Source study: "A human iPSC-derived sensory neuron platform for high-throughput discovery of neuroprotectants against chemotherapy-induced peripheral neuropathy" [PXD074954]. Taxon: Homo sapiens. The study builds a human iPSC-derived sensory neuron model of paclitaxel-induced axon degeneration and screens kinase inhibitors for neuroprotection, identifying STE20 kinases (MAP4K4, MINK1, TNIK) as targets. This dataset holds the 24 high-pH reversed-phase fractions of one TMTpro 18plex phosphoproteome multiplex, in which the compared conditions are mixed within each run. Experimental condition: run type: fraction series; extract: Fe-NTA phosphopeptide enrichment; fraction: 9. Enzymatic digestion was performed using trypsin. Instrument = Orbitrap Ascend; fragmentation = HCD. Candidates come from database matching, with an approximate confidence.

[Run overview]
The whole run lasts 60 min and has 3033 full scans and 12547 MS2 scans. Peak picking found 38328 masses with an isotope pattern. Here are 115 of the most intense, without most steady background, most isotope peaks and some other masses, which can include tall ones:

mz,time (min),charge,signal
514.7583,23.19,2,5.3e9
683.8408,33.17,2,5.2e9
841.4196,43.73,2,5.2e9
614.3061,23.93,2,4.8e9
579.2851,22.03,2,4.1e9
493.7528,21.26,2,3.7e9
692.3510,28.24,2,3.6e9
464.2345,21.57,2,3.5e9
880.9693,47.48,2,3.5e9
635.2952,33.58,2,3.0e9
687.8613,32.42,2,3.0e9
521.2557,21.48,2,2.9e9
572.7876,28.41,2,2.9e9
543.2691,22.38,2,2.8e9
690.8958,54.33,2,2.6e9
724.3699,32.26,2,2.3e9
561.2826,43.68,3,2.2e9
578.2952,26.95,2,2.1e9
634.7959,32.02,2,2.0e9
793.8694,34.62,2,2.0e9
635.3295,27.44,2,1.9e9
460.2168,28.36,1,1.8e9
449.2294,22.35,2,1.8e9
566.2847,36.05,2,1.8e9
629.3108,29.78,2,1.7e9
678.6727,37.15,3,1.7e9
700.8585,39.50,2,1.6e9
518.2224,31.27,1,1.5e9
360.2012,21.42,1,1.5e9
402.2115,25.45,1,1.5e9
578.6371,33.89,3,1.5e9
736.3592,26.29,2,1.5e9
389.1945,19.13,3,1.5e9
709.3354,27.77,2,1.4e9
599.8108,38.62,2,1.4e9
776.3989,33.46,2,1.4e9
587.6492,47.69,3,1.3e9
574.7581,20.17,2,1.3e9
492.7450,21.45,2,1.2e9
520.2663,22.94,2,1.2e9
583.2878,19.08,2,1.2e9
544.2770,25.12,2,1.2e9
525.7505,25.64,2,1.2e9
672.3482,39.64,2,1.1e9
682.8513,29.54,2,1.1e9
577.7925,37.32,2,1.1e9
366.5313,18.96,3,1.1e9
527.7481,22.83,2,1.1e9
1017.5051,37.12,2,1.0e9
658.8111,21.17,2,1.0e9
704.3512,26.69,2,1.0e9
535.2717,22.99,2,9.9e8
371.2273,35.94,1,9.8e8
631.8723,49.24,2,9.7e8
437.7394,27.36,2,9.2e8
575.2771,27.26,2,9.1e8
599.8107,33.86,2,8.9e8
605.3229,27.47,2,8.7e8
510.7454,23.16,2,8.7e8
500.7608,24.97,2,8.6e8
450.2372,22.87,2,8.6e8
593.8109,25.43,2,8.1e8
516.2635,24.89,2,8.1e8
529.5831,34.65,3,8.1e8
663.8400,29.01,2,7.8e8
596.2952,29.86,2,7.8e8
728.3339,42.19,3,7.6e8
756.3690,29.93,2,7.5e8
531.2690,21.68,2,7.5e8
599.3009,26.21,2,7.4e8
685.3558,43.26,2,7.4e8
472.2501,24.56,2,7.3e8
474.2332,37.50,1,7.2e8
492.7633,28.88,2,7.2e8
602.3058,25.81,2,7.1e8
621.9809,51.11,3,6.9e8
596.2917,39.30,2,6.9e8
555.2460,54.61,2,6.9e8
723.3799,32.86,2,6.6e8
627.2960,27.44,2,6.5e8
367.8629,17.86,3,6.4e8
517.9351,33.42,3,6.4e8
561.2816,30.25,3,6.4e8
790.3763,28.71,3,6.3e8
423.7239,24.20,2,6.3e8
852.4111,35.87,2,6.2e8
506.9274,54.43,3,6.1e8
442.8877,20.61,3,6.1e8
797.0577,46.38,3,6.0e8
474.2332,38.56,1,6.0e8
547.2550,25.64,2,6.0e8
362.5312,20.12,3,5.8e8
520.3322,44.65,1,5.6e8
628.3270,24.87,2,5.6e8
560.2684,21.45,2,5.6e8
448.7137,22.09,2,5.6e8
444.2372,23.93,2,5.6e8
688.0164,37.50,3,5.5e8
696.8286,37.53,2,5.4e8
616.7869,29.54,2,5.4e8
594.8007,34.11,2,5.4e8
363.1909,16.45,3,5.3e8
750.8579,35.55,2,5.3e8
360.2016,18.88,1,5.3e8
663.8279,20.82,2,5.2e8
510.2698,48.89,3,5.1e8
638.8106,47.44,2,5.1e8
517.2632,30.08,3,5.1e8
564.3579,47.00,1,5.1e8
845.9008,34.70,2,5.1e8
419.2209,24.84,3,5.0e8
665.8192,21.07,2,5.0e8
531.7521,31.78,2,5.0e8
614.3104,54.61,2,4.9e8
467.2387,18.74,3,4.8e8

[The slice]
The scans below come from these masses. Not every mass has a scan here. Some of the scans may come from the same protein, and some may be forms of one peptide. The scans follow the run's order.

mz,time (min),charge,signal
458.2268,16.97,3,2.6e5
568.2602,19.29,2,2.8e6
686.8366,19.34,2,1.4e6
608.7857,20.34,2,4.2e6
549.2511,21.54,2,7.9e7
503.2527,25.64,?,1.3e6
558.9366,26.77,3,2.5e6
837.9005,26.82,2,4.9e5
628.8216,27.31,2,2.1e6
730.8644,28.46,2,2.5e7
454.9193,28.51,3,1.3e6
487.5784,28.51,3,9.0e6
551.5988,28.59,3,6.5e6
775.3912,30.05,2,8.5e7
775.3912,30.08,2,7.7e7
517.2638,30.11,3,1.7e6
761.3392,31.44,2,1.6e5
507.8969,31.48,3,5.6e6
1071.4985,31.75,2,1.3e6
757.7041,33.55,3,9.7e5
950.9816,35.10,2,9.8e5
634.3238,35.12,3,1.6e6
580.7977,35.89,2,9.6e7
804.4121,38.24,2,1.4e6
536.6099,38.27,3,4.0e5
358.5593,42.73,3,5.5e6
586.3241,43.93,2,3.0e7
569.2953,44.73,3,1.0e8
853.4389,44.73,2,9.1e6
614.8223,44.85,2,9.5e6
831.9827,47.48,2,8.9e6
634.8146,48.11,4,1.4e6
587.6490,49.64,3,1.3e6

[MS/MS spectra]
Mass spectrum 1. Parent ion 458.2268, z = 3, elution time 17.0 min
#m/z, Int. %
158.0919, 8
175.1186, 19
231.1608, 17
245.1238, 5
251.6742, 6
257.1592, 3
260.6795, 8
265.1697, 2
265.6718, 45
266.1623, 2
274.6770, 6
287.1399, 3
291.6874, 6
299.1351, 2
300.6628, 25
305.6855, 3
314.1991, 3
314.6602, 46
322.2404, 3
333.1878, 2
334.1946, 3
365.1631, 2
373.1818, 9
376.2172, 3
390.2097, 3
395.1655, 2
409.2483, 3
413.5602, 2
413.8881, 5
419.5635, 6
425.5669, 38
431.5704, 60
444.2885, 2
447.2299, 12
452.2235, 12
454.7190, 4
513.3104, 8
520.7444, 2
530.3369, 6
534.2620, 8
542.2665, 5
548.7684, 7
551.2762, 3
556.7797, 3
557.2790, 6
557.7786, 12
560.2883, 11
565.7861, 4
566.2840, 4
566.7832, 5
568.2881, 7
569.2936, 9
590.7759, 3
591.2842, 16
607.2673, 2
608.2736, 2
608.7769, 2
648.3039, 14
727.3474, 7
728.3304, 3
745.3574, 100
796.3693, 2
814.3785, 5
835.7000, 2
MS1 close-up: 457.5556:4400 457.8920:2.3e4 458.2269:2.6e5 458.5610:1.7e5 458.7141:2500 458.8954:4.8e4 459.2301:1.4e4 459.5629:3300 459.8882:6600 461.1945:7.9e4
Fragment ions:
mz,ion
175.1186,y1
333.1878,y3
390.2097,y4
447.2299,y5
534.2620,y6
591.2842,y7
648.3039,y8
745.3574,y9
373.1818,y9++
231.1608,b1++
314.6602,b2++
520.7444,b8++
158.0919,y1-NH3
245.1238,y2-NH3
287.1399,y7-H2O++
727.3474,y9-H2O
728.3304,y9-NH3
814.3785,y10-H3PO4
530.3369,b2-H3PO4
265.6718,b2-H3PO4++
314.1991,b3-H3PO4++
454.7190,b6-H2O++
590.7759,b10-H2O++
425.5669,p-H3PO4+++
452.2235,p-H2O+++
299.1351,int(PGGS)
Hits:
- (+304.21)-RS(+79.97)PGGSGGASR [0.99]

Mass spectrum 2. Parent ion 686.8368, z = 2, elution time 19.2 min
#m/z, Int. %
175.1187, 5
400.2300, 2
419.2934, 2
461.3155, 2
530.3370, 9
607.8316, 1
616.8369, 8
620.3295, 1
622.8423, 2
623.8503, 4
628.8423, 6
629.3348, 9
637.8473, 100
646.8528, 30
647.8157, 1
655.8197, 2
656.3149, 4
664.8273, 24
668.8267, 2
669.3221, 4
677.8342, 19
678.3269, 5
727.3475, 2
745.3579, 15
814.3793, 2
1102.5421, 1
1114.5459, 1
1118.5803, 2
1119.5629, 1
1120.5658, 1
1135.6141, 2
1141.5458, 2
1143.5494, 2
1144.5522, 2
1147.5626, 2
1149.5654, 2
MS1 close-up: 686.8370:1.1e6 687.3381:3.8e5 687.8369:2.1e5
Fragment ions:
mz,ion
175.1187,y1
745.3579,y9
461.3155,b1
727.3475,y9-H2O
814.3793,y10-H3PO4
530.3370,b2-H3PO4
637.8473,p-H3PO4++
677.8342,p-H2O++
678.3269,p-NH3++
Hits:
- (+304.21)-RS(+79.97)PGGSGGASR [0.90]

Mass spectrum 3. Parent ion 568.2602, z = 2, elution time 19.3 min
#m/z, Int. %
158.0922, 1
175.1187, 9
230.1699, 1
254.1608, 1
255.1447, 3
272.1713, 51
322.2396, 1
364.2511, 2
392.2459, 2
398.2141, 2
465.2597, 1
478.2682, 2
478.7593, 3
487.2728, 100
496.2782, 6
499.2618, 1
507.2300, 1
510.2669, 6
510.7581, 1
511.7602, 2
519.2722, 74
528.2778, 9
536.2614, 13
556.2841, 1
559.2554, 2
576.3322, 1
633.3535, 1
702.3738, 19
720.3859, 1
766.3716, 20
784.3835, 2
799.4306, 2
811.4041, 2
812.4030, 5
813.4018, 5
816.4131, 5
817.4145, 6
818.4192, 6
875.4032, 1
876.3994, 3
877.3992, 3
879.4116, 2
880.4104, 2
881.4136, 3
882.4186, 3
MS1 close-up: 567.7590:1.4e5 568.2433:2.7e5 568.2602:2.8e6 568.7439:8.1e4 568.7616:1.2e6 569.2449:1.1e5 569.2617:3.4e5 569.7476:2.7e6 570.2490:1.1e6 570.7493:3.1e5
Fragment ions:
mz,ion
175.1187,y1
272.1713,y2
392.2459,b1
158.0922,y1-NH3
254.1608,y2-H2O
255.1447,y2-NH3
398.2141,y4-H3PO4
499.2618,y5-H3PO4
576.3322,b3-CH4SO
633.3535,b4-CH4SO
766.3716,b5-H3PO4
364.2511,a1
519.2722,p-H3PO4++
536.2614,p-CH4SO++
559.2554,p-H2O++
Hits:
- (+304.21)-SM(+15.99)TGS(+79.97)PR [0.98]

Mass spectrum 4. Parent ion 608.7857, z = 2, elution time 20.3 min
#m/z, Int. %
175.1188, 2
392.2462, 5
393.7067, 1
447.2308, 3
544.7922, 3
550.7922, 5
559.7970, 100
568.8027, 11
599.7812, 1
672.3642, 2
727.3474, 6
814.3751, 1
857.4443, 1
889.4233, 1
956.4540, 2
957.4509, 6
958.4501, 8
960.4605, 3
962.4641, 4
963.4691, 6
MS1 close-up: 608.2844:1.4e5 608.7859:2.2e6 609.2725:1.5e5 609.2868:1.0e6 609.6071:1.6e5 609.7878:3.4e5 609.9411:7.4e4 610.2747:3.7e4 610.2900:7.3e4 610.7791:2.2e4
Fragment ions:
mz,ion
175.1188,y1
447.2308,y5
392.2462,b1
727.3474,y9-H3PO4
672.3642,b5-H3PO4
857.4443,b8-H3PO4
559.7970,p-H3PO4++
599.7812,p-H2O++
Hits:
- (+304.21)-SPGGS(+79.97)GGASR [0.85]

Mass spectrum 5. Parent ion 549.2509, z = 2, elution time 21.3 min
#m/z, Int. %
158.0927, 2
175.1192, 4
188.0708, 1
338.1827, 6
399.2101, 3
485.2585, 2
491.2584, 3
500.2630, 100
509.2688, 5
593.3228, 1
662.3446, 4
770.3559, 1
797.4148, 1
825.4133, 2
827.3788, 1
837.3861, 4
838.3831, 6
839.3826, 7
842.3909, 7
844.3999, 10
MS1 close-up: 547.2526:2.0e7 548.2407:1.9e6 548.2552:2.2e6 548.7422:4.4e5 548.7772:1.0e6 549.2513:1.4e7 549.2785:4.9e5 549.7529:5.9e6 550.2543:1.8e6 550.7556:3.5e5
Fragment ions:
mz,ion
175.1192,y1
338.1827,y2
593.3228,b4
158.0927,y1-NH3
662.3446,b5-H3PO4
825.4133,b6-H3PO4
500.2630,p-H3PO4++
Hits:
- (+304.21)-SSGGS(+79.97)YR [0.95]

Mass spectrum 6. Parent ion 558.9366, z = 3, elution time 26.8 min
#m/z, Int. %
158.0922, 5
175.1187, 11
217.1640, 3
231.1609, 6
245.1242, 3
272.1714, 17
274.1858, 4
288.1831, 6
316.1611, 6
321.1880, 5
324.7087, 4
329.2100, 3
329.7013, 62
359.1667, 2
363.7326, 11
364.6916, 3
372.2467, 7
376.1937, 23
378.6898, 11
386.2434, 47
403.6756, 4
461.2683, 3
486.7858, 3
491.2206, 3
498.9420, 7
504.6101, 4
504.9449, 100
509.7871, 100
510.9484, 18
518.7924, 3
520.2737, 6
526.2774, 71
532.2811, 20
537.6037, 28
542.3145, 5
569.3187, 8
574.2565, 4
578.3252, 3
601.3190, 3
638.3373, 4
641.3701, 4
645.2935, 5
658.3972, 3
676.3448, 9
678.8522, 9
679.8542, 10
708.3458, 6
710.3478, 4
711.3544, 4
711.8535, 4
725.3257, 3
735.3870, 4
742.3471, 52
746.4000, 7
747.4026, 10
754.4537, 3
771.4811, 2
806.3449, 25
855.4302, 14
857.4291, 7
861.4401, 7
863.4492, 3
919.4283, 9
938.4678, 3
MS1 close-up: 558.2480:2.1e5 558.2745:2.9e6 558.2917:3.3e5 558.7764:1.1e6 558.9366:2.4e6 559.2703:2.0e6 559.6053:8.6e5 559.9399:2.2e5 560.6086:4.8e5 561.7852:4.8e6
Fragment ions:
mz,ion
175.1187,y1
376.1937,y3
491.2206,y4
806.3449,y7
403.6756,y7++
919.4283,y8
231.1609,b1++
288.1831,b2++
378.6898,b3++
158.0922,y1-NH3
245.1242,y2-NH3
359.1667,y3-NH3
574.2565,y5-CH4SO
645.2935,y6-CH4SO
742.3471,y7-CH4SO
855.4302,y8-CH4SO
658.3972,b3-H3PO4
329.7013,b3-H3PO4++
771.4811,b4-H3PO4
386.2434,b4-H3PO4++
601.3190,b8-H3PO4++
526.2774,p-H3PO4+++
537.6037,p-CH4SO+++
Hits:
- (+304.21)-RNT(+79.97)LPAM(+15.99)DNSR [0.99]

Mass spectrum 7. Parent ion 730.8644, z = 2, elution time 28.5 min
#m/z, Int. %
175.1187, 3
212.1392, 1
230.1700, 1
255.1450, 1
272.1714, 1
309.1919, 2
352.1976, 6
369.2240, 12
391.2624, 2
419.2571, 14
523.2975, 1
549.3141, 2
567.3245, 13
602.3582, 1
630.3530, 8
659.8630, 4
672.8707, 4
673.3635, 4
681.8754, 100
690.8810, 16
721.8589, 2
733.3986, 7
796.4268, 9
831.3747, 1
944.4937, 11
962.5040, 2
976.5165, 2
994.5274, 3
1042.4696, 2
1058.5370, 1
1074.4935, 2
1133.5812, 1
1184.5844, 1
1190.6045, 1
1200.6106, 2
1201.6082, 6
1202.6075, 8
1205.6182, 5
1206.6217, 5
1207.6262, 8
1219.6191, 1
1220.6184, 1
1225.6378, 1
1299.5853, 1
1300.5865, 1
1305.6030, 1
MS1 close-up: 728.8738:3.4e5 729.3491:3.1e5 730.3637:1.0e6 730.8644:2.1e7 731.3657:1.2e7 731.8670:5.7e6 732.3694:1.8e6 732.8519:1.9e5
Fragment ions:
mz,ion
175.1187,y1
272.1714,y2
369.2240,y3
567.3245,y5
831.3747,y7
1042.4696,y9
419.2571,b1
630.3530,b3
255.1450,y2-NH3
352.1976,y3-NH3
549.3141,y5-H2O
733.3986,y7-H3PO4
944.4937,y9-H3PO4
796.4268,b5-H3PO4
994.5274,b7-H3PO4
1074.4935,b7-H2O
391.2624,a1
602.3582,a3
681.8754,p-H3PO4++
721.8589,p-H2O++
Hits:
- (+304.21)-NPNPS(+79.97)PTPPR [0.99]

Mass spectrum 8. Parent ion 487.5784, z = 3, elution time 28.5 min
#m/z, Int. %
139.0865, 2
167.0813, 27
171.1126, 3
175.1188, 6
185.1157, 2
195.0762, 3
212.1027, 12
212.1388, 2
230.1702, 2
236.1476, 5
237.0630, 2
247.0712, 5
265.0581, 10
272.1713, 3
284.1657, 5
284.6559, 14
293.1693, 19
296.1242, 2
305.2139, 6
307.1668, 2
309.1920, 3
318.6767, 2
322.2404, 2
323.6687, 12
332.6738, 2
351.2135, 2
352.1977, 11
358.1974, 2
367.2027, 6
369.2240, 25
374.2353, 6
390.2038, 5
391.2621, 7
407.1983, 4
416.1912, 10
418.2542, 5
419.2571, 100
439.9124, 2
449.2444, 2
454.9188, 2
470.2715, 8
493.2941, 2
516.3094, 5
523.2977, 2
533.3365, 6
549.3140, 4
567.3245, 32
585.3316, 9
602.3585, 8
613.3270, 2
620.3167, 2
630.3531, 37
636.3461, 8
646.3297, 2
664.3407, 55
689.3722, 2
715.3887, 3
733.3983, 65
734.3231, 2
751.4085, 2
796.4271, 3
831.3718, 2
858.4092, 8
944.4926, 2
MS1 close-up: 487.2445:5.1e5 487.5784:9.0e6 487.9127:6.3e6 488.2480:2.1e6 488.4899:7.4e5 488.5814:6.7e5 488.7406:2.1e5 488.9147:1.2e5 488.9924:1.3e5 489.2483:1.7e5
Same neutral mass as scan 7, at another charge and at about the same time. The peaks in common include scan 7's b1, b3, y1, y2, y3, y5 and y7.
Fragment ions:
mz,ion
175.1188,y1
272.1713,y2
369.2240,y3
185.1157,y3++
470.2715,y4
567.3245,y5
284.1657,y5++
734.3231,y6
831.3718,y7
416.1912,y7++
419.2571,b1
516.3094,b2
630.3531,b3
351.2135,y3-H2O
352.1977,y3-NH3
549.3140,y5-H2O
636.3461,y6-H3PO4
318.6767,y6-H3PO4++
733.3983,y7-H3PO4
367.2027,y7-H3PO4++
944.4926,y9-H3PO4
613.3270,b3-NH3
796.4271,b5-H3PO4
391.2621,a1
602.3585,a3
454.9188,p-H3PO4+++
212.1027,int(PN)
237.0630,int(PS(+79.97)-CO)
265.0581,int(PS(+79.97))
305.2139,intact tag
Hits:
- (+304.21)-NPNPS(+79.97)PTPPR [0.99]

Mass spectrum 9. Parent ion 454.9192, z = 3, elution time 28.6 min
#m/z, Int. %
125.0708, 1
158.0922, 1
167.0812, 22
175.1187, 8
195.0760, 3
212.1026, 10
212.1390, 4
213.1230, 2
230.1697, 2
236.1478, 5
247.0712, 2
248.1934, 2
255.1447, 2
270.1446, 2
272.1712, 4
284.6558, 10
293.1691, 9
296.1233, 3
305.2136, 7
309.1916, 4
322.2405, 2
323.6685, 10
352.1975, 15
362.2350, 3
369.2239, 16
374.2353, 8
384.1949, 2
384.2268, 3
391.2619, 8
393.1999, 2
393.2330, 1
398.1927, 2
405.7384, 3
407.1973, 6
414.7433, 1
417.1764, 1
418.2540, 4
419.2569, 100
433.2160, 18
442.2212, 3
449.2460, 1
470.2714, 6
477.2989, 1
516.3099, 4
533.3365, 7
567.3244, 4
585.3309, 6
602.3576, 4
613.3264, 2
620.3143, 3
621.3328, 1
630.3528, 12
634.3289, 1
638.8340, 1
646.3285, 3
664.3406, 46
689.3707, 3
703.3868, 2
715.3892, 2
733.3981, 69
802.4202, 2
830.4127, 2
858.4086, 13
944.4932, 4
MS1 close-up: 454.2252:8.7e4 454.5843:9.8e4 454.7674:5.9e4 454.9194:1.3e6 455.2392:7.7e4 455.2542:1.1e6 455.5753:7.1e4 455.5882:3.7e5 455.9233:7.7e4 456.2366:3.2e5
Compared with scan 8, this peptide measures about 97.98 Da lighter. The peaks in common include that scan's b1, b2, b3, y1, y2, y3, y4 and y5. Shifted by that mass: scan 8's y7 to 733.3981.
Fragment ions:
mz,ion
175.1187,y1
272.1712,y2
369.2239,y3
470.2714,y4
567.3244,y5
733.3981,y7
944.4932,y9
419.2569,b1
516.3099,b2
630.3528,b3
158.0922,y1-NH3
255.1447,y2-NH3
352.1975,y3-NH3
715.3892,y7-H2O
830.4127,y8-NH3
613.3264,b3-NH3
391.2619,a1
602.3576,a3
449.2460,p-NH3+++
167.0812,int(PS(-18.01))
212.1026,int(PN)
305.2136,intact tag
Hits:
- (+304.21)-NPNPS(-18.01)PTPPR [0.90]

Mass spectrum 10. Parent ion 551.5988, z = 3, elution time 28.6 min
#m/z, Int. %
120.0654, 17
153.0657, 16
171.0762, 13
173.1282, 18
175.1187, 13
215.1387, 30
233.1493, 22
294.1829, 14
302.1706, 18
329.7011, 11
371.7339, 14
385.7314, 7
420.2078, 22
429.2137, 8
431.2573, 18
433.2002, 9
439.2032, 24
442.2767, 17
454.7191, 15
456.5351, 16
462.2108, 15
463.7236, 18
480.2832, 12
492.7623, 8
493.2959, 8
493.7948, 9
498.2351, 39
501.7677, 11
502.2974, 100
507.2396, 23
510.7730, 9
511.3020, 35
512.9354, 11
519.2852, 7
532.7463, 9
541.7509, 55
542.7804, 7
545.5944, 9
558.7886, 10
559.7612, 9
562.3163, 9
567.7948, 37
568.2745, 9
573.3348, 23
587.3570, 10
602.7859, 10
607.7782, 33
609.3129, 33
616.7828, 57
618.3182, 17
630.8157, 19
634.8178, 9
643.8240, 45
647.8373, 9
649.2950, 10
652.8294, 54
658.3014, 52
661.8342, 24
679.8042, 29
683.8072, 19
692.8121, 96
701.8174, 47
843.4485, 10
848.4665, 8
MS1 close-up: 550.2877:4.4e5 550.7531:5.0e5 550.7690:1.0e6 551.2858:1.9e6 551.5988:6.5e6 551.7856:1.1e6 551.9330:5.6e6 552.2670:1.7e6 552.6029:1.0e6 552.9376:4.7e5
Fragment ions:
mz,ion
120.0654,y1
233.1493,y2
429.2137,b5++
559.7612,b8++
616.7828,b9++
215.1387,y2-H2O
302.1706,y3-H2O
587.3570,b3-H3PO4
294.1829,b3-H3PO4++
329.7011,b4-H3PO4++
420.2078,b5-H2O++
463.7236,b6-H2O++
507.2396,b7-H2O++
510.7730,b8-H3PO4++
567.7948,b9-H3PO4++
607.7782,b9-H2O++
618.3182,b10-H3PO4++
658.3014,b10-H2O++
661.8342,b11-H3PO4++
701.8174,b11-H2O++
545.5944,p-H2O+++
Hits:
- (+304.21)-RGS(+79.97)ATSSSNTSLT [0.95]

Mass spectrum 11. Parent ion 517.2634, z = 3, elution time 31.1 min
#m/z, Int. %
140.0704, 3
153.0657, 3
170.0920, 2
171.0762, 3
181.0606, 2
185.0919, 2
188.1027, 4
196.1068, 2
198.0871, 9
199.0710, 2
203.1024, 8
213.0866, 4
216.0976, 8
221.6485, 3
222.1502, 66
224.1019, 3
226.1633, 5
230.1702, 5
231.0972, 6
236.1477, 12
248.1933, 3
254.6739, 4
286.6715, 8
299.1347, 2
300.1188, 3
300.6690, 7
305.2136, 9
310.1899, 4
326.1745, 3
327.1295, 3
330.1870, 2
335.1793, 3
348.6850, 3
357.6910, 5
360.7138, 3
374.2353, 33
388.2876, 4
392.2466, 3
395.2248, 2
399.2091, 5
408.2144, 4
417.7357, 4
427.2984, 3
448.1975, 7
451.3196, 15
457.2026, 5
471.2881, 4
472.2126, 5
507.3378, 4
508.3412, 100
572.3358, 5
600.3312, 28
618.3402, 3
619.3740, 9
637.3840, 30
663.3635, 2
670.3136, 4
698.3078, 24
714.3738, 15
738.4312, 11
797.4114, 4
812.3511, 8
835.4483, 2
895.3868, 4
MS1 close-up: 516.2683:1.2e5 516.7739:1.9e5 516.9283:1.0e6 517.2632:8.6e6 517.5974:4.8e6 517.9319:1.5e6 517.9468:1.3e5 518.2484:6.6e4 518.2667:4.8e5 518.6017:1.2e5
Fragment ions:
mz,ion
451.3196,y1
226.1633,y1++
508.3412,y2
254.6739,y2++
637.3840,y3
738.4312,y4
472.2126,b1
698.3078,b3
812.3511,b4
619.3740,y3-H2O
310.1899,y3-H2O++
360.7138,y4-H2O++
835.4483,y5-NH3
417.7357,y5-H2O++
471.2881,b2-H3PO4
600.3312,b3-H3PO4
714.3738,b4-H3PO4
895.3868,b5-H2O
670.3136,a3
188.1027,int(NT-CO)
198.0871,int(NT-H2O)
203.1024,int(TE-CO)
213.0866,int(TE-H2O)
216.0976,int(NT)
231.0972,int(TE)
305.2136,intact tag
Hits:
- (+304.21)-S(+79.97)PENTEGK(+304.21) [0.99]

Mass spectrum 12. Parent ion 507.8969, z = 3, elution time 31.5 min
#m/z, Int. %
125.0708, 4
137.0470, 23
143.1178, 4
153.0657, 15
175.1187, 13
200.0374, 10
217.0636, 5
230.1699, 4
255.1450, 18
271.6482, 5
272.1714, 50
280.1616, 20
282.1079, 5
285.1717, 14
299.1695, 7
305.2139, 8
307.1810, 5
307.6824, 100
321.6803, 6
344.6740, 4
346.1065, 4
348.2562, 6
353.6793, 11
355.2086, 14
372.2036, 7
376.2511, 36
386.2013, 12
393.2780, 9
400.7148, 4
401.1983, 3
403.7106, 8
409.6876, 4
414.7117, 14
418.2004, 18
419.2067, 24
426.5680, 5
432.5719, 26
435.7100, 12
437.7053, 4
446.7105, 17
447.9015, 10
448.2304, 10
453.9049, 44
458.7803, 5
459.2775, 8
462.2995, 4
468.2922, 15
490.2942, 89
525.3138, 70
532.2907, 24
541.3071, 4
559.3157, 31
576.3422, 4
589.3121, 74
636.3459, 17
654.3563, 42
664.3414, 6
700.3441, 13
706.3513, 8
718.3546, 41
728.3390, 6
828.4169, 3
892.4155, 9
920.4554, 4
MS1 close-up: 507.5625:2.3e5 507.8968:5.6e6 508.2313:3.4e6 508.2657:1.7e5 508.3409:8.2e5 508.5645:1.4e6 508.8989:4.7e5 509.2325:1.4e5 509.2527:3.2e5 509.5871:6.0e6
Fragment ions:
mz,ion
175.1187,y1
272.1714,y2
419.2067,y3
532.2907,y4
589.3121,y5
718.3546,y6
376.2511,b1
490.2942,b2
255.1450,y2-NH3
355.2086,y3-CH4SO
401.1983,y3-H2O
468.2922,y4-CH4SO
525.3138,y5-CH4SO
654.3563,y6-CH4SO
700.3441,y6-H2O
559.3157,b3-H3PO4
706.3513,b4-H3PO4
892.4155,b6-H3PO4
348.2562,a1
462.2995,a2
305.2139,intact tag
Hits:
- (+304.21)-ANS(+79.97)M(+15.99)EGLM(+15.99)PR [0.99]

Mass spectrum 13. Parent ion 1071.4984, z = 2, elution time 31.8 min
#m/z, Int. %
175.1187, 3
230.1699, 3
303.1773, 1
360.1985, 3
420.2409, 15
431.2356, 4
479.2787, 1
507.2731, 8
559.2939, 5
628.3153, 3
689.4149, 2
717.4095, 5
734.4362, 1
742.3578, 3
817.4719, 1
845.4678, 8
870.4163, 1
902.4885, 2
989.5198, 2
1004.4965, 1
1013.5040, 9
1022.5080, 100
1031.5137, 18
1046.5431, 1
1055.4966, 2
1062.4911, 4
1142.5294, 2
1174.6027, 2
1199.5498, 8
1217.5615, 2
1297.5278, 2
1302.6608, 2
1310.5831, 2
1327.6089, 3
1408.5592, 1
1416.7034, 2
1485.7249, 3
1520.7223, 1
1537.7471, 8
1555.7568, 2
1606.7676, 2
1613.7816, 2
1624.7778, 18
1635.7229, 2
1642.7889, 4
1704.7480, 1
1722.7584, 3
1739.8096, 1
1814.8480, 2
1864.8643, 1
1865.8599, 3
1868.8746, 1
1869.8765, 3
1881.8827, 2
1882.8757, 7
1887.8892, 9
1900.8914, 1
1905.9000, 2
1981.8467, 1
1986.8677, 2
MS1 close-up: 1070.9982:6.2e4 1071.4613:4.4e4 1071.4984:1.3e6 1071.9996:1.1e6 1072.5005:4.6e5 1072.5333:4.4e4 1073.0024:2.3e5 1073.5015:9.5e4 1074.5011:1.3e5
Fragment ions:
mz,ion
175.1187,y1
303.1773,y2
360.1985,y3
431.2356,y4
559.2939,y5
1297.5278,y12
1635.7229,y15
1722.7584,y16
420.2409,b1
507.2731,b2
717.4095,b4
845.4678,b5
902.4885,b6
989.5198,b7
1046.5431,b8
1174.6027,b9
1302.6608,b10
1416.7034,b11
628.3153,y6-H3PO4
742.3578,y7-H3PO4
870.4163,y8-H3PO4
1055.4966,y10-H3PO4
1142.5294,y11-H3PO4
1199.5498,y12-H3PO4
1327.6089,y13-H3PO4
1408.5592,y13-NH3
1537.7471,y15-H3PO4
1624.7778,y16-H3PO4
1704.7480,y16-H2O
1485.7249,b12-H3PO4
1613.7816,b13-H3PO4
479.2787,a2
689.4149,a4
817.4719,a5
1022.5080,p-H3PO4++
1062.4911,p-H2O++
Hits:
- (+304.21)-DSPLQGSGQQNS(+79.97)QAGQR [0.99]

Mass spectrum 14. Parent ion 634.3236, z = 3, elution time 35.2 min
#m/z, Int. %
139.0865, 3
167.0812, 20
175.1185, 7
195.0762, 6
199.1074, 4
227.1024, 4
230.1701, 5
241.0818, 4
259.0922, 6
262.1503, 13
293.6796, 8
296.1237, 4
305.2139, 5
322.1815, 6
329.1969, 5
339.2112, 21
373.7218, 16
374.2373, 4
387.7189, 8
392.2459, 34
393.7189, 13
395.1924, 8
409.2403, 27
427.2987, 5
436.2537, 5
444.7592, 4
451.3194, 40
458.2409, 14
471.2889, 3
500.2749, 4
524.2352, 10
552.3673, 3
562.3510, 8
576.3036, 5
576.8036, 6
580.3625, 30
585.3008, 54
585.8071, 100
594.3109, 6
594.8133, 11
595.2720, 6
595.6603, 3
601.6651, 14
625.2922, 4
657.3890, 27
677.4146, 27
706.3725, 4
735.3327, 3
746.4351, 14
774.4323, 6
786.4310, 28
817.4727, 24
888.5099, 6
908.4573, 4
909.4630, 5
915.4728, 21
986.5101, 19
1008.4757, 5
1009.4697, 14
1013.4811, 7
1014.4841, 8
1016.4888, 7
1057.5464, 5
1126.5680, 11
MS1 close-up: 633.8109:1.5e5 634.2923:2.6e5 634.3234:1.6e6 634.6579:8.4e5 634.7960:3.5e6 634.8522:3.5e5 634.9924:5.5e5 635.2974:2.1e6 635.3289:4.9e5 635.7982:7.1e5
Fragment ions:
mz,ion
451.3194,y1
580.3625,y2
677.4146,y3
339.2112,y3++
392.2459,b1
657.3890,b4
786.4310,b5
915.4728,b6
986.5101,b7
1057.5464,b8
562.3510,y2-H2O
746.4351,y4-H3PO4
373.7218,y4-H3PO4++
817.4727,y5-H3PO4
409.2403,y5-H3PO4++
888.5099,y6-H3PO4
444.7592,y6-H3PO4++
706.3725,y11-H3PO4++
471.2889,b2-H2O
1126.5680,b9-H3PO4
601.6651,p-H3PO4+++
199.1074,int(PE-CO)
227.1024,int(PE)
241.0818,int(EE-H2O)
259.0922,int(EE)
395.1924,int(PPAE)
524.2352,int(PPAEE)
595.2720,int(PPAEEA)
305.2139,intact tag
Hits:
- (+304.21)-SPPAEEAAS(+79.97)PEK(+304.21) [0.99]

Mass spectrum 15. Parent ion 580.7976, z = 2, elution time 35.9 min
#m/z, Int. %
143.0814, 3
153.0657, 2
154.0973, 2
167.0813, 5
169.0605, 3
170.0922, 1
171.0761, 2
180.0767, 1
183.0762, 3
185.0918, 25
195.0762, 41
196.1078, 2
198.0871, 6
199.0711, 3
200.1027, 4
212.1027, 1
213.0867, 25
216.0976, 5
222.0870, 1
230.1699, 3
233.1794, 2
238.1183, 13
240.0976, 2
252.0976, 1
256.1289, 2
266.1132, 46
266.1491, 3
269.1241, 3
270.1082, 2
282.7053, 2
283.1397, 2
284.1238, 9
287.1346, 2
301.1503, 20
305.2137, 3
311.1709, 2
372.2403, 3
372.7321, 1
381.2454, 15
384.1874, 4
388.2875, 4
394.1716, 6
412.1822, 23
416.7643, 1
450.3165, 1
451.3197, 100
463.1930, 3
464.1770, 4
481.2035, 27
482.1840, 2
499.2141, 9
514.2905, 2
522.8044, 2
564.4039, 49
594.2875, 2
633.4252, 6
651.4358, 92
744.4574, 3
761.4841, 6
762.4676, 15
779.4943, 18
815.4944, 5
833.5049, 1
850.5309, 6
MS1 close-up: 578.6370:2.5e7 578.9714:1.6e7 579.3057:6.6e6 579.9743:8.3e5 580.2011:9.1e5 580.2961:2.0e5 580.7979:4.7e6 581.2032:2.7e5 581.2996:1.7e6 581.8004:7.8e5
Fragment ions:
mz,ion
451.3197,y1
564.4039,y2
651.4358,y3
779.4943,y4
850.5309,y5
633.4252,y3-H2O
761.4841,y4-H2O
762.4676,y4-NH3
381.2454,y4-H2O++
833.5049,y5-NH3
416.7643,y5-H2O++
213.0867,b2-H3PO4
284.1238,b3-H3PO4
412.1822,b4-H3PO4
499.2141,b5-H3PO4
198.0871,int(QS-H2O)
200.1027,int(AQ)
216.0976,int(QS)
269.1241,int(AQS-H2O)
283.1397,int(TAQ-H2O)
287.1346,int(AQS)
301.1503,int(TAQ)
305.2137,intact tag
Hits:
- (+42.01)-S(+79.97)TAQSLK(+304.21) [0.70]
- (+42.01)-ST(+79.97)AQSLK(+304.21) [0.25]

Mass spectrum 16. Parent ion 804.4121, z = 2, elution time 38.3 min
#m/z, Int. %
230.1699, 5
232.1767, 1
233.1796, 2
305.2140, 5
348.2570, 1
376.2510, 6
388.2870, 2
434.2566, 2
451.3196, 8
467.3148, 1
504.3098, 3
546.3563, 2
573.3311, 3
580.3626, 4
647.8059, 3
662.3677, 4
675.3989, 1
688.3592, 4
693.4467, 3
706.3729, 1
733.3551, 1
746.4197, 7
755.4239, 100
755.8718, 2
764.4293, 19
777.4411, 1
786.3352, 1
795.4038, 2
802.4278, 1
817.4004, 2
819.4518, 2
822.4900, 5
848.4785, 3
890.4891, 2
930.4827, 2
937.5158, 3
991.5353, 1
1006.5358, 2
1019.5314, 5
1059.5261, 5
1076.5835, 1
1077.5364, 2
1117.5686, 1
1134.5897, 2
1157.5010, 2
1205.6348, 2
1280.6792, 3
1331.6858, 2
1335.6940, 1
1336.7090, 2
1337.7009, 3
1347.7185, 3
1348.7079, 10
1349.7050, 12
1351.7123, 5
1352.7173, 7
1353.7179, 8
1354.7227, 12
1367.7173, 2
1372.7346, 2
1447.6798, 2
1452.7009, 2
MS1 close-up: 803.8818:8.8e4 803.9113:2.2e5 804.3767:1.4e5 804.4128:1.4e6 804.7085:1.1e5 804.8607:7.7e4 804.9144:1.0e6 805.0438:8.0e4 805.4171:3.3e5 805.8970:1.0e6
Fragment ions:
mz,ion
451.3196,y1
580.3626,y2
693.4467,y3
822.4900,y4
937.5158,y5
376.2510,b1
504.3098,b2
786.3352,b4
1157.5010,b7
1006.5358,y6-H3PO4
1134.5897,y7-H3PO4
573.3311,b3-H3PO4
688.3592,b4-H3PO4
817.4004,b5-H3PO4
930.4827,b6-H3PO4
1059.5261,b7-H3PO4
348.2570,a1
755.4239,p-H3PO4++
795.4038,p-H2O++
305.2140,intact tag
Hits:
- (+304.21)-AQS(+79.97)DELEK(+304.21) [0.99]

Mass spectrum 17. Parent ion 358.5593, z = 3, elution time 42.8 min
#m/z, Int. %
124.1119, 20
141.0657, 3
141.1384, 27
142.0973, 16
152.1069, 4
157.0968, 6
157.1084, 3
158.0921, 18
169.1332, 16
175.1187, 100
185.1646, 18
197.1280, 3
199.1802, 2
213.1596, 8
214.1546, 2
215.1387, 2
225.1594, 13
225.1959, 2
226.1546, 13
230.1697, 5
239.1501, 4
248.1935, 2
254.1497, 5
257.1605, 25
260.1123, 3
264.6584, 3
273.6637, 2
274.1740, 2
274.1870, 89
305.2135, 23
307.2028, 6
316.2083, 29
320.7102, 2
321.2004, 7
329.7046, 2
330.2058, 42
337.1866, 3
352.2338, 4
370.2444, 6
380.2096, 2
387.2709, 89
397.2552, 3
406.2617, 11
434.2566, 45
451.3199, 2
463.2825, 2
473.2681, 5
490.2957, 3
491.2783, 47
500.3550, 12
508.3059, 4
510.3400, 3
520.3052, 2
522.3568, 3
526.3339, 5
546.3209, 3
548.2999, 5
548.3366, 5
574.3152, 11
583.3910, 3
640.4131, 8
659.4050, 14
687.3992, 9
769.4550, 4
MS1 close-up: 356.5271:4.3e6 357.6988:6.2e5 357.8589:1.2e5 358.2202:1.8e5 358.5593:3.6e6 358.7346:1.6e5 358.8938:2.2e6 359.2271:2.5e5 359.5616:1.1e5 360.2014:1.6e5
Fragment ions:
mz,ion
175.1187,y1
274.1870,y2
387.2709,y3
500.3550,y4
583.3910,y5
640.4131,y6
320.7102,y6++
434.2566,b1
491.2783,b2
574.3152,b3
687.3992,b4
157.1084,y1-H2O
158.0921,y1-NH3
257.1605,y2-NH3
370.2444,y3-NH3
473.2681,b2-H2O
406.2617,a1
463.2825,a2
546.3209,a3
659.4050,a4
141.0657,int(GT(-18.01))
169.1332,int(T(-18.01)L-CO)
185.1646,int(IV-CO)
197.1280,int(T(-18.01)L)
213.1596,int(IV)
254.1497,int(GT(-18.01)L)
305.2135,intact tag
Hits:
- (+304.21)-EGT(-18.01)LIVR [0.90]

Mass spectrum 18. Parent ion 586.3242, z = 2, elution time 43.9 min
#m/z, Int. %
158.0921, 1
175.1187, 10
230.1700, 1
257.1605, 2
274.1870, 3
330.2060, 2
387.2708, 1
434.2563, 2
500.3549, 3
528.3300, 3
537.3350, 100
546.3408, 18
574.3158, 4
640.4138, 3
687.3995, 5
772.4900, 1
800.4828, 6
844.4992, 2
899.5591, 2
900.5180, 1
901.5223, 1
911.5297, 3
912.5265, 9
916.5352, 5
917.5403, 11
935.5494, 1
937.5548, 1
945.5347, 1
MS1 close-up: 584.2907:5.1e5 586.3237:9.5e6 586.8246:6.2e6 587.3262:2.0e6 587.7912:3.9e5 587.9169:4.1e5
Against scan 17, the neutral mass is about 97.98 Da heavier. Recurring here: scan 17's b1, y1, y2, y3 and y4.
Fragment ions:
mz,ion
175.1187,y1
274.1870,y2
387.2708,y3
500.3549,y4
434.2563,b1
158.0921,y1-NH3
257.1605,y2-NH3
640.4138,y6-H3PO4
574.3158,b3-H3PO4
687.3995,b4-H3PO4
800.4828,b5-H3PO4
899.5591,b6-H3PO4
537.3350,p-H3PO4++
Hits:
- (+304.21)-EGT(+79.97)LIVR [0.99]

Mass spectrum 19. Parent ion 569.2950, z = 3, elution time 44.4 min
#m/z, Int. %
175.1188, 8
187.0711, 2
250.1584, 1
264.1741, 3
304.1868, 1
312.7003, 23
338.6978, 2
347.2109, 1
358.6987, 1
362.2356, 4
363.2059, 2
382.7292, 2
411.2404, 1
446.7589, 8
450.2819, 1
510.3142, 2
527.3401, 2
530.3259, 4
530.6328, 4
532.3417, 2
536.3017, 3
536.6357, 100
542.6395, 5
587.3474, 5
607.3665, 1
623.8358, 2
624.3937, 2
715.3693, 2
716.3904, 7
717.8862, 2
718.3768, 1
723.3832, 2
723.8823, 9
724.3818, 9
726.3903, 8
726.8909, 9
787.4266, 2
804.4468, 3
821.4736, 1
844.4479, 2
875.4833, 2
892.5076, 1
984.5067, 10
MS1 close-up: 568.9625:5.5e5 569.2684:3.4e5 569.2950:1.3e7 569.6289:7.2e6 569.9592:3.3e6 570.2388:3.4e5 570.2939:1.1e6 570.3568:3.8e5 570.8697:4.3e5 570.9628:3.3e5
Fragment ions:
mz,ion
175.1188,y1
527.3401,y4
264.1741,y4++
624.3937,y5
312.7003,y5++
362.2356,b1
530.3259,b3
587.3474,b4
716.3904,b5
787.4266,b6
844.4479,b7
510.3142,y4-NH3
607.3665,y5-NH3
304.1868,y5-NH3++
347.2109,y6-H3PO4++
382.7292,y7-H3PO4++
821.4736,y8-H3PO4
411.2404,y8-H3PO4++
892.5076,y9-H3PO4
446.7589,y9-H3PO4++
623.8358,y13-H3PO4++
984.5067,b9-H3PO4
536.6357,p-H3PO4+++
187.0711,int(GE)
450.2819,int(PPVR)
Hits:
- (+304.21)-GPAGEAGAS(+79.97)PPVRR [0.99]

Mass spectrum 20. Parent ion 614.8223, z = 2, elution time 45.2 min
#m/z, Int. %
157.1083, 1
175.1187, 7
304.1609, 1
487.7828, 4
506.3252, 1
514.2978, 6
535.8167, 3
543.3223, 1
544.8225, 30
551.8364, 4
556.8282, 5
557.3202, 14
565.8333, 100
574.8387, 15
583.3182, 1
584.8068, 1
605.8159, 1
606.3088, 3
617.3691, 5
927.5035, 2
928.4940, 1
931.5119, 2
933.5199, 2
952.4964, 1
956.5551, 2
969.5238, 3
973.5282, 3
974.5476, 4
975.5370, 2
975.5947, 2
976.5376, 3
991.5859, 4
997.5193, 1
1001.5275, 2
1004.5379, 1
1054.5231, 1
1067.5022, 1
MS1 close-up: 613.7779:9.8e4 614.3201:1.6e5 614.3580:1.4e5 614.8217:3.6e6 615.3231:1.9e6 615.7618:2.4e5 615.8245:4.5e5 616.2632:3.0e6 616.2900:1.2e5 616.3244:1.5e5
Fragment ions:
mz,ion
175.1187,y1
304.1609,y2
514.2978,y4
1054.5231,b6
157.1083,y1-H2O
583.3182,y5-H3PO4
617.3691,b3-H3PO4
956.5551,b6-H3PO4
565.8333,p-H3PO4++
605.8159,p-H2O++
606.3088,p-NH3++
Hits:
- (+304.21)-SRS(+79.97)PIER [0.90]
- (+304.21)-S(+79.97)RSPIER [0.05]

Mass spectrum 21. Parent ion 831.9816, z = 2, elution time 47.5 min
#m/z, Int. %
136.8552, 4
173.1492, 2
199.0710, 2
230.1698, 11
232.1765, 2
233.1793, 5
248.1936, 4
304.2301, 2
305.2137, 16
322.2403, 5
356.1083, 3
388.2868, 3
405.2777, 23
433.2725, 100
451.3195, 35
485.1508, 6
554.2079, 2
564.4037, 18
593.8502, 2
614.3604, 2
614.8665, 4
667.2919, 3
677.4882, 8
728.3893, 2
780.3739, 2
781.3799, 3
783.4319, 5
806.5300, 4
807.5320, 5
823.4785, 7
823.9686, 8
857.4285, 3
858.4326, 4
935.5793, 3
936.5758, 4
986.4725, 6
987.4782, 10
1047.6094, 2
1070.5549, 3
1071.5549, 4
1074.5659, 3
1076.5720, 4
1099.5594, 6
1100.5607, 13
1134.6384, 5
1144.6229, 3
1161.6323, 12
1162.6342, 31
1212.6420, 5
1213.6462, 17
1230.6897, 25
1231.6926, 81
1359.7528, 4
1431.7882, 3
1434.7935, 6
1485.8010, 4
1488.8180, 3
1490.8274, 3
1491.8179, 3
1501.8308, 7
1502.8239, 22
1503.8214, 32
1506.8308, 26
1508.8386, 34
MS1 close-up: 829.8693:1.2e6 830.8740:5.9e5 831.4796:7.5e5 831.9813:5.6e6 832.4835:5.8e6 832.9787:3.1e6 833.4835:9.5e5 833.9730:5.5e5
Fragment ions:
mz,ion
451.3195,y1
564.4037,y2
677.4882,y3
806.5300,y4
935.5793,y5
1230.6897,y8
433.2725,b1
728.3893,b4
857.4285,b5
986.4725,b6
1099.5594,b7
1212.6420,b8
405.2777,a1
554.2079,int(PS(-18.01)EEE)
667.2919,int(PS(-18.01)EEEI)
305.2137,intact tag
Hits:
- (+304.21)-QPS(-18.01)EEEIIK(+304.21) [0.80]
- (+304.21)-QPSE(-18.01)EEIIK(+304.21) [0.10]

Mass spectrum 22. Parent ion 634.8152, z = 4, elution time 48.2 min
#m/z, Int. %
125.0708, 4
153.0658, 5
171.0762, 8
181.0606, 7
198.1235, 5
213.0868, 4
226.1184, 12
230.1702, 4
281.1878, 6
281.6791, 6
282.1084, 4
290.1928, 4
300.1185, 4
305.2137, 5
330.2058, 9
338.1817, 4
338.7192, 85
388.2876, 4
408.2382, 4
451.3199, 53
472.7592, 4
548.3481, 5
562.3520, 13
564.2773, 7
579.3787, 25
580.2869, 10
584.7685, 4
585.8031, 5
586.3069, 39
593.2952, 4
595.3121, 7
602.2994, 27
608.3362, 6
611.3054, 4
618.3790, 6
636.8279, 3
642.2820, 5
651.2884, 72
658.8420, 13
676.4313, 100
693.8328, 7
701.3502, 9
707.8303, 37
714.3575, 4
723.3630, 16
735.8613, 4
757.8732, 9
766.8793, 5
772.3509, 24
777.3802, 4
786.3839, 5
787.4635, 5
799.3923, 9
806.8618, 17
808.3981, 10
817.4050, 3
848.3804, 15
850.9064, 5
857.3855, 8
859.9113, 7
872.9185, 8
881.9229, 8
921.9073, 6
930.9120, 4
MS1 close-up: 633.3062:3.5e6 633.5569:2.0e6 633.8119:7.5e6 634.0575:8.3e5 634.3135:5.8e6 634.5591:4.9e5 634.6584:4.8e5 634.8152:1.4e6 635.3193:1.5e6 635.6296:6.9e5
Fragment ions:
mz,ion
451.3199,y1
579.3787,y2
290.1928,y2++
676.4313,y3
338.7192,y3++
548.3481,b2
651.2884,b9++
707.8303,b10++
772.3509,b11++
930.9120,b14++
562.3520,y2-NH3
281.6791,y2-NH3++
330.2058,y3-NH3++
787.4635,y4-H2O
408.2382,b5-H3PO4++
472.7592,b6-H3PO4++
584.7685,b8-H2O++
602.2994,b9-H3PO4++
642.2820,b9-H2O++
658.8420,b10-H3PO4++
723.3630,b11-H3PO4++
766.8793,b12-H3PO4++
806.8618,b12-H2O++
817.4050,b13-H3PO4++
857.3855,b13-H2O++
881.9229,b14-H3PO4++
921.9073,b14-H2O++
198.1235,int(PQ-CO)
226.1184,int(PQ)
305.2137,intact tag
Hits:
- (+304.21)-SRPTS(+79.97)EGSDIESTEPQK(+304.21) [0.60]
- (+304.21)-SRPT(+79.97)SEGSDIESTEPQK(+304.21) [0.30]
- (+304.21)-S(+79.97)RPTSEGSDIESTEPQK(+304.21) [0.05]

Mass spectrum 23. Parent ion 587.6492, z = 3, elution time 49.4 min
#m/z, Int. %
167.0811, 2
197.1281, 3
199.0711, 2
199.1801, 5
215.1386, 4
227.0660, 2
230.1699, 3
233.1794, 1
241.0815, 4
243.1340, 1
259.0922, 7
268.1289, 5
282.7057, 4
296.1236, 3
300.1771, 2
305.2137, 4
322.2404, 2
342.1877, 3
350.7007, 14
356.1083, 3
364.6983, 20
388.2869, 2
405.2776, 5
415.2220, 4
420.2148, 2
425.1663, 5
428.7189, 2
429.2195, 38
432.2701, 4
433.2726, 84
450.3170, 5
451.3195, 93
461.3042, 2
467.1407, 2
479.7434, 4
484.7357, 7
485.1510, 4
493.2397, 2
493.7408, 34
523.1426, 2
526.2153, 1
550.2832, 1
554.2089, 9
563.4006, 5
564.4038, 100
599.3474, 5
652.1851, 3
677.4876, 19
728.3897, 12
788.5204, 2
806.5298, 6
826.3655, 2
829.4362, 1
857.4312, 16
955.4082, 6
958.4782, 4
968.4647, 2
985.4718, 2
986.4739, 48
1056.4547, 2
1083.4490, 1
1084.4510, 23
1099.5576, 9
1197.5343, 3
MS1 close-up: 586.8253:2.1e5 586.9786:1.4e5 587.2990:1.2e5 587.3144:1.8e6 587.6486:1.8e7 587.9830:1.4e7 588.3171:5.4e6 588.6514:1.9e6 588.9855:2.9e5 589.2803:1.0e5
Fragment ions:
mz,ion
451.3195,y1
564.4038,y2
282.7057,y2++
677.4876,y3
806.5298,y4
433.2726,b1
826.3655,b4
955.4082,b5
1084.4510,b6
1197.5343,b7
788.5204,y4-H2O
599.3474,b3-H3PO4
728.3897,b4-H3PO4
857.4312,b5-H3PO4
986.4739,b6-H3PO4
1099.5576,b7-H3PO4
405.2776,a1
1056.4547,a6
215.1386,int(EI-CO)
241.0815,int(EE-H2O)
243.1340,int(EI)
259.0922,int(EE)
523.1426,int(PS(+79.97)EE)
652.1851,int(PS(+79.97)EEE)
305.2137,intact tag
Hits:
- (+304.21)-QPS(+79.97)EEEIIK(+304.21) [0.95]

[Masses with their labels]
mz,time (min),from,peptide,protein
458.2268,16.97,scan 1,(+304.21)-RS(+79.97)PGGSGGASR,ERMP1
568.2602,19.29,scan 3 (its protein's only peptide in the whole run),(+304.21)-SM(+15.99)TGS(+79.97)PR,BCL6 (rests on one peptide)
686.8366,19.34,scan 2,(+304.21)-RS(+79.97)PGGSGGASR,ERMP1
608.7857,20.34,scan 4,(+304.21)-SPGGS(+79.97)GGASR,ERMP1
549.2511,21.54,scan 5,(+304.21)-SSGGS(+79.97)YR,CIRBP
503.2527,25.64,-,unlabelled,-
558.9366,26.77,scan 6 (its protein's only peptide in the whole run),(+304.21)-RNT(+79.97)LPAM(+15.99)DNSR,GAB2 (rests on one peptide)
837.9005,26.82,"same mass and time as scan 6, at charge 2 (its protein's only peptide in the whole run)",(+304.21)-RNT(+79.97)LPAM(+15.99)DNSR,GAB2 (rests on one peptide)
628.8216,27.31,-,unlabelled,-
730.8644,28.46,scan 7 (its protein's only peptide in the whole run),(+304.21)-NPNPS(+79.97)PTPPR,KAT2B (rests on one peptide)
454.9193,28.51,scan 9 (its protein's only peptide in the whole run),(+304.21)-NPNPS(-18.01)PTPPR,KAT2B (rests on one peptide)
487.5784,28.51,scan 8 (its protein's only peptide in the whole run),(+304.21)-NPNPS(+79.97)PTPPR,KAT2B (rests on one peptide)
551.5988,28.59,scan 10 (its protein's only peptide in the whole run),(+304.21)-RGS(+79.97)ATSSSNTSLT,FSD1 (rests on one peptide)
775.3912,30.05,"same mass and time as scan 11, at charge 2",(+304.21)-S(+79.97)PENTEGK(+304.21),HMGN3
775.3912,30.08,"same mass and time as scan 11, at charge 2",(+304.21)-S(+79.97)PENTEGK(+304.21),HMGN3
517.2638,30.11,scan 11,(+304.21)-S(+79.97)PENTEGK(+304.21),HMGN3
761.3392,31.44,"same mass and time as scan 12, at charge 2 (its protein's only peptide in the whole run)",(+304.21)-ANS(+79.97)M(+15.99)EGLM(+15.99)PR,ADCY6 (rests on one peptide)
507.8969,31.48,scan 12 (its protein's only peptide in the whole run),(+304.21)-ANS(+79.97)M(+15.99)EGLM(+15.99)PR,ADCY6 (rests on one peptide)
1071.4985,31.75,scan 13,(+304.21)-DSPLQGSGQQNS(+79.97)QAGQR,MAP4K4
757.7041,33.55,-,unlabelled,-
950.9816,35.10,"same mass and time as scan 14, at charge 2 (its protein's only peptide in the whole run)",(+304.21)-SPPAEEAAS(+79.97)PEK(+304.21),NEFH (rests on one peptide)
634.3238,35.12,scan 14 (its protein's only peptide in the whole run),(+304.21)-SPPAEEAAS(+79.97)PEK(+304.21),NEFH (rests on one peptide)
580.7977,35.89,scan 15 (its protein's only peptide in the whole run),(+42.01)-S(+79.97)TAQSLK(+304.21) (site uncertain),ACYP2 (rests on one peptide)
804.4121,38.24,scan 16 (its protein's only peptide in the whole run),(+304.21)-AQS(+79.97)DELEK(+304.21),FMN2 (rests on one peptide)
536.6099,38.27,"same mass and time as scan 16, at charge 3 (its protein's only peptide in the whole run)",(+304.21)-AQS(+79.97)DELEK(+304.21),FMN2 (rests on one peptide)
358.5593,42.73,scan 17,(+304.21)-EGT(-18.01)LIVR,MAP4K4 (or a close relative)
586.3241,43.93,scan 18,(+304.21)-EGT(+79.97)LIVR,MAP4K4 (or a close relative)
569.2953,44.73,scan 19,(+304.21)-GPAGEAGAS(+79.97)PPVRR,SNTB2
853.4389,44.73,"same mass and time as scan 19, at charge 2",(+304.21)-GPAGEAGAS(+79.97)PPVRR,SNTB2
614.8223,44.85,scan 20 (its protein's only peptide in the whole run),(+304.21)-SRS(+79.97)PIER (site uncertain),VGLL4 (rests on one peptide)
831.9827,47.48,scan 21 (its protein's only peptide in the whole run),(+304.21)-QPS(-18.01)EEEIIK(+304.21) (site uncertain),PEA15 (rests on one peptide)
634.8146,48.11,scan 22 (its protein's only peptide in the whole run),(+304.21)-SRPTS(+79.97)EGSDIESTEPQK(+304.21) (site uncertain),LARP7 (rests on one peptide)
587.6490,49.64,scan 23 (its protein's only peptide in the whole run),(+304.21)-QPS(+79.97)EEEIIK(+304.21),PEA15 (rests on one peptide)

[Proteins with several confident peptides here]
- Scans 1, 2 and 4: 2 peptides of Endoplasmic reticulum metallopeptidase 1 (ERMP1, Q7Z2K6). These scans cover residues 52-62 of its 904 residues.
- Scans 13, 17 and 18: 2 peptides of Mitogen-activated protein kinase kinase kinase kinase 4 (MAP4K4, O95819). These scans cover residues 638-654 and 832-838 of its 1239 residues. 1 of the peptides could also come from a close relative.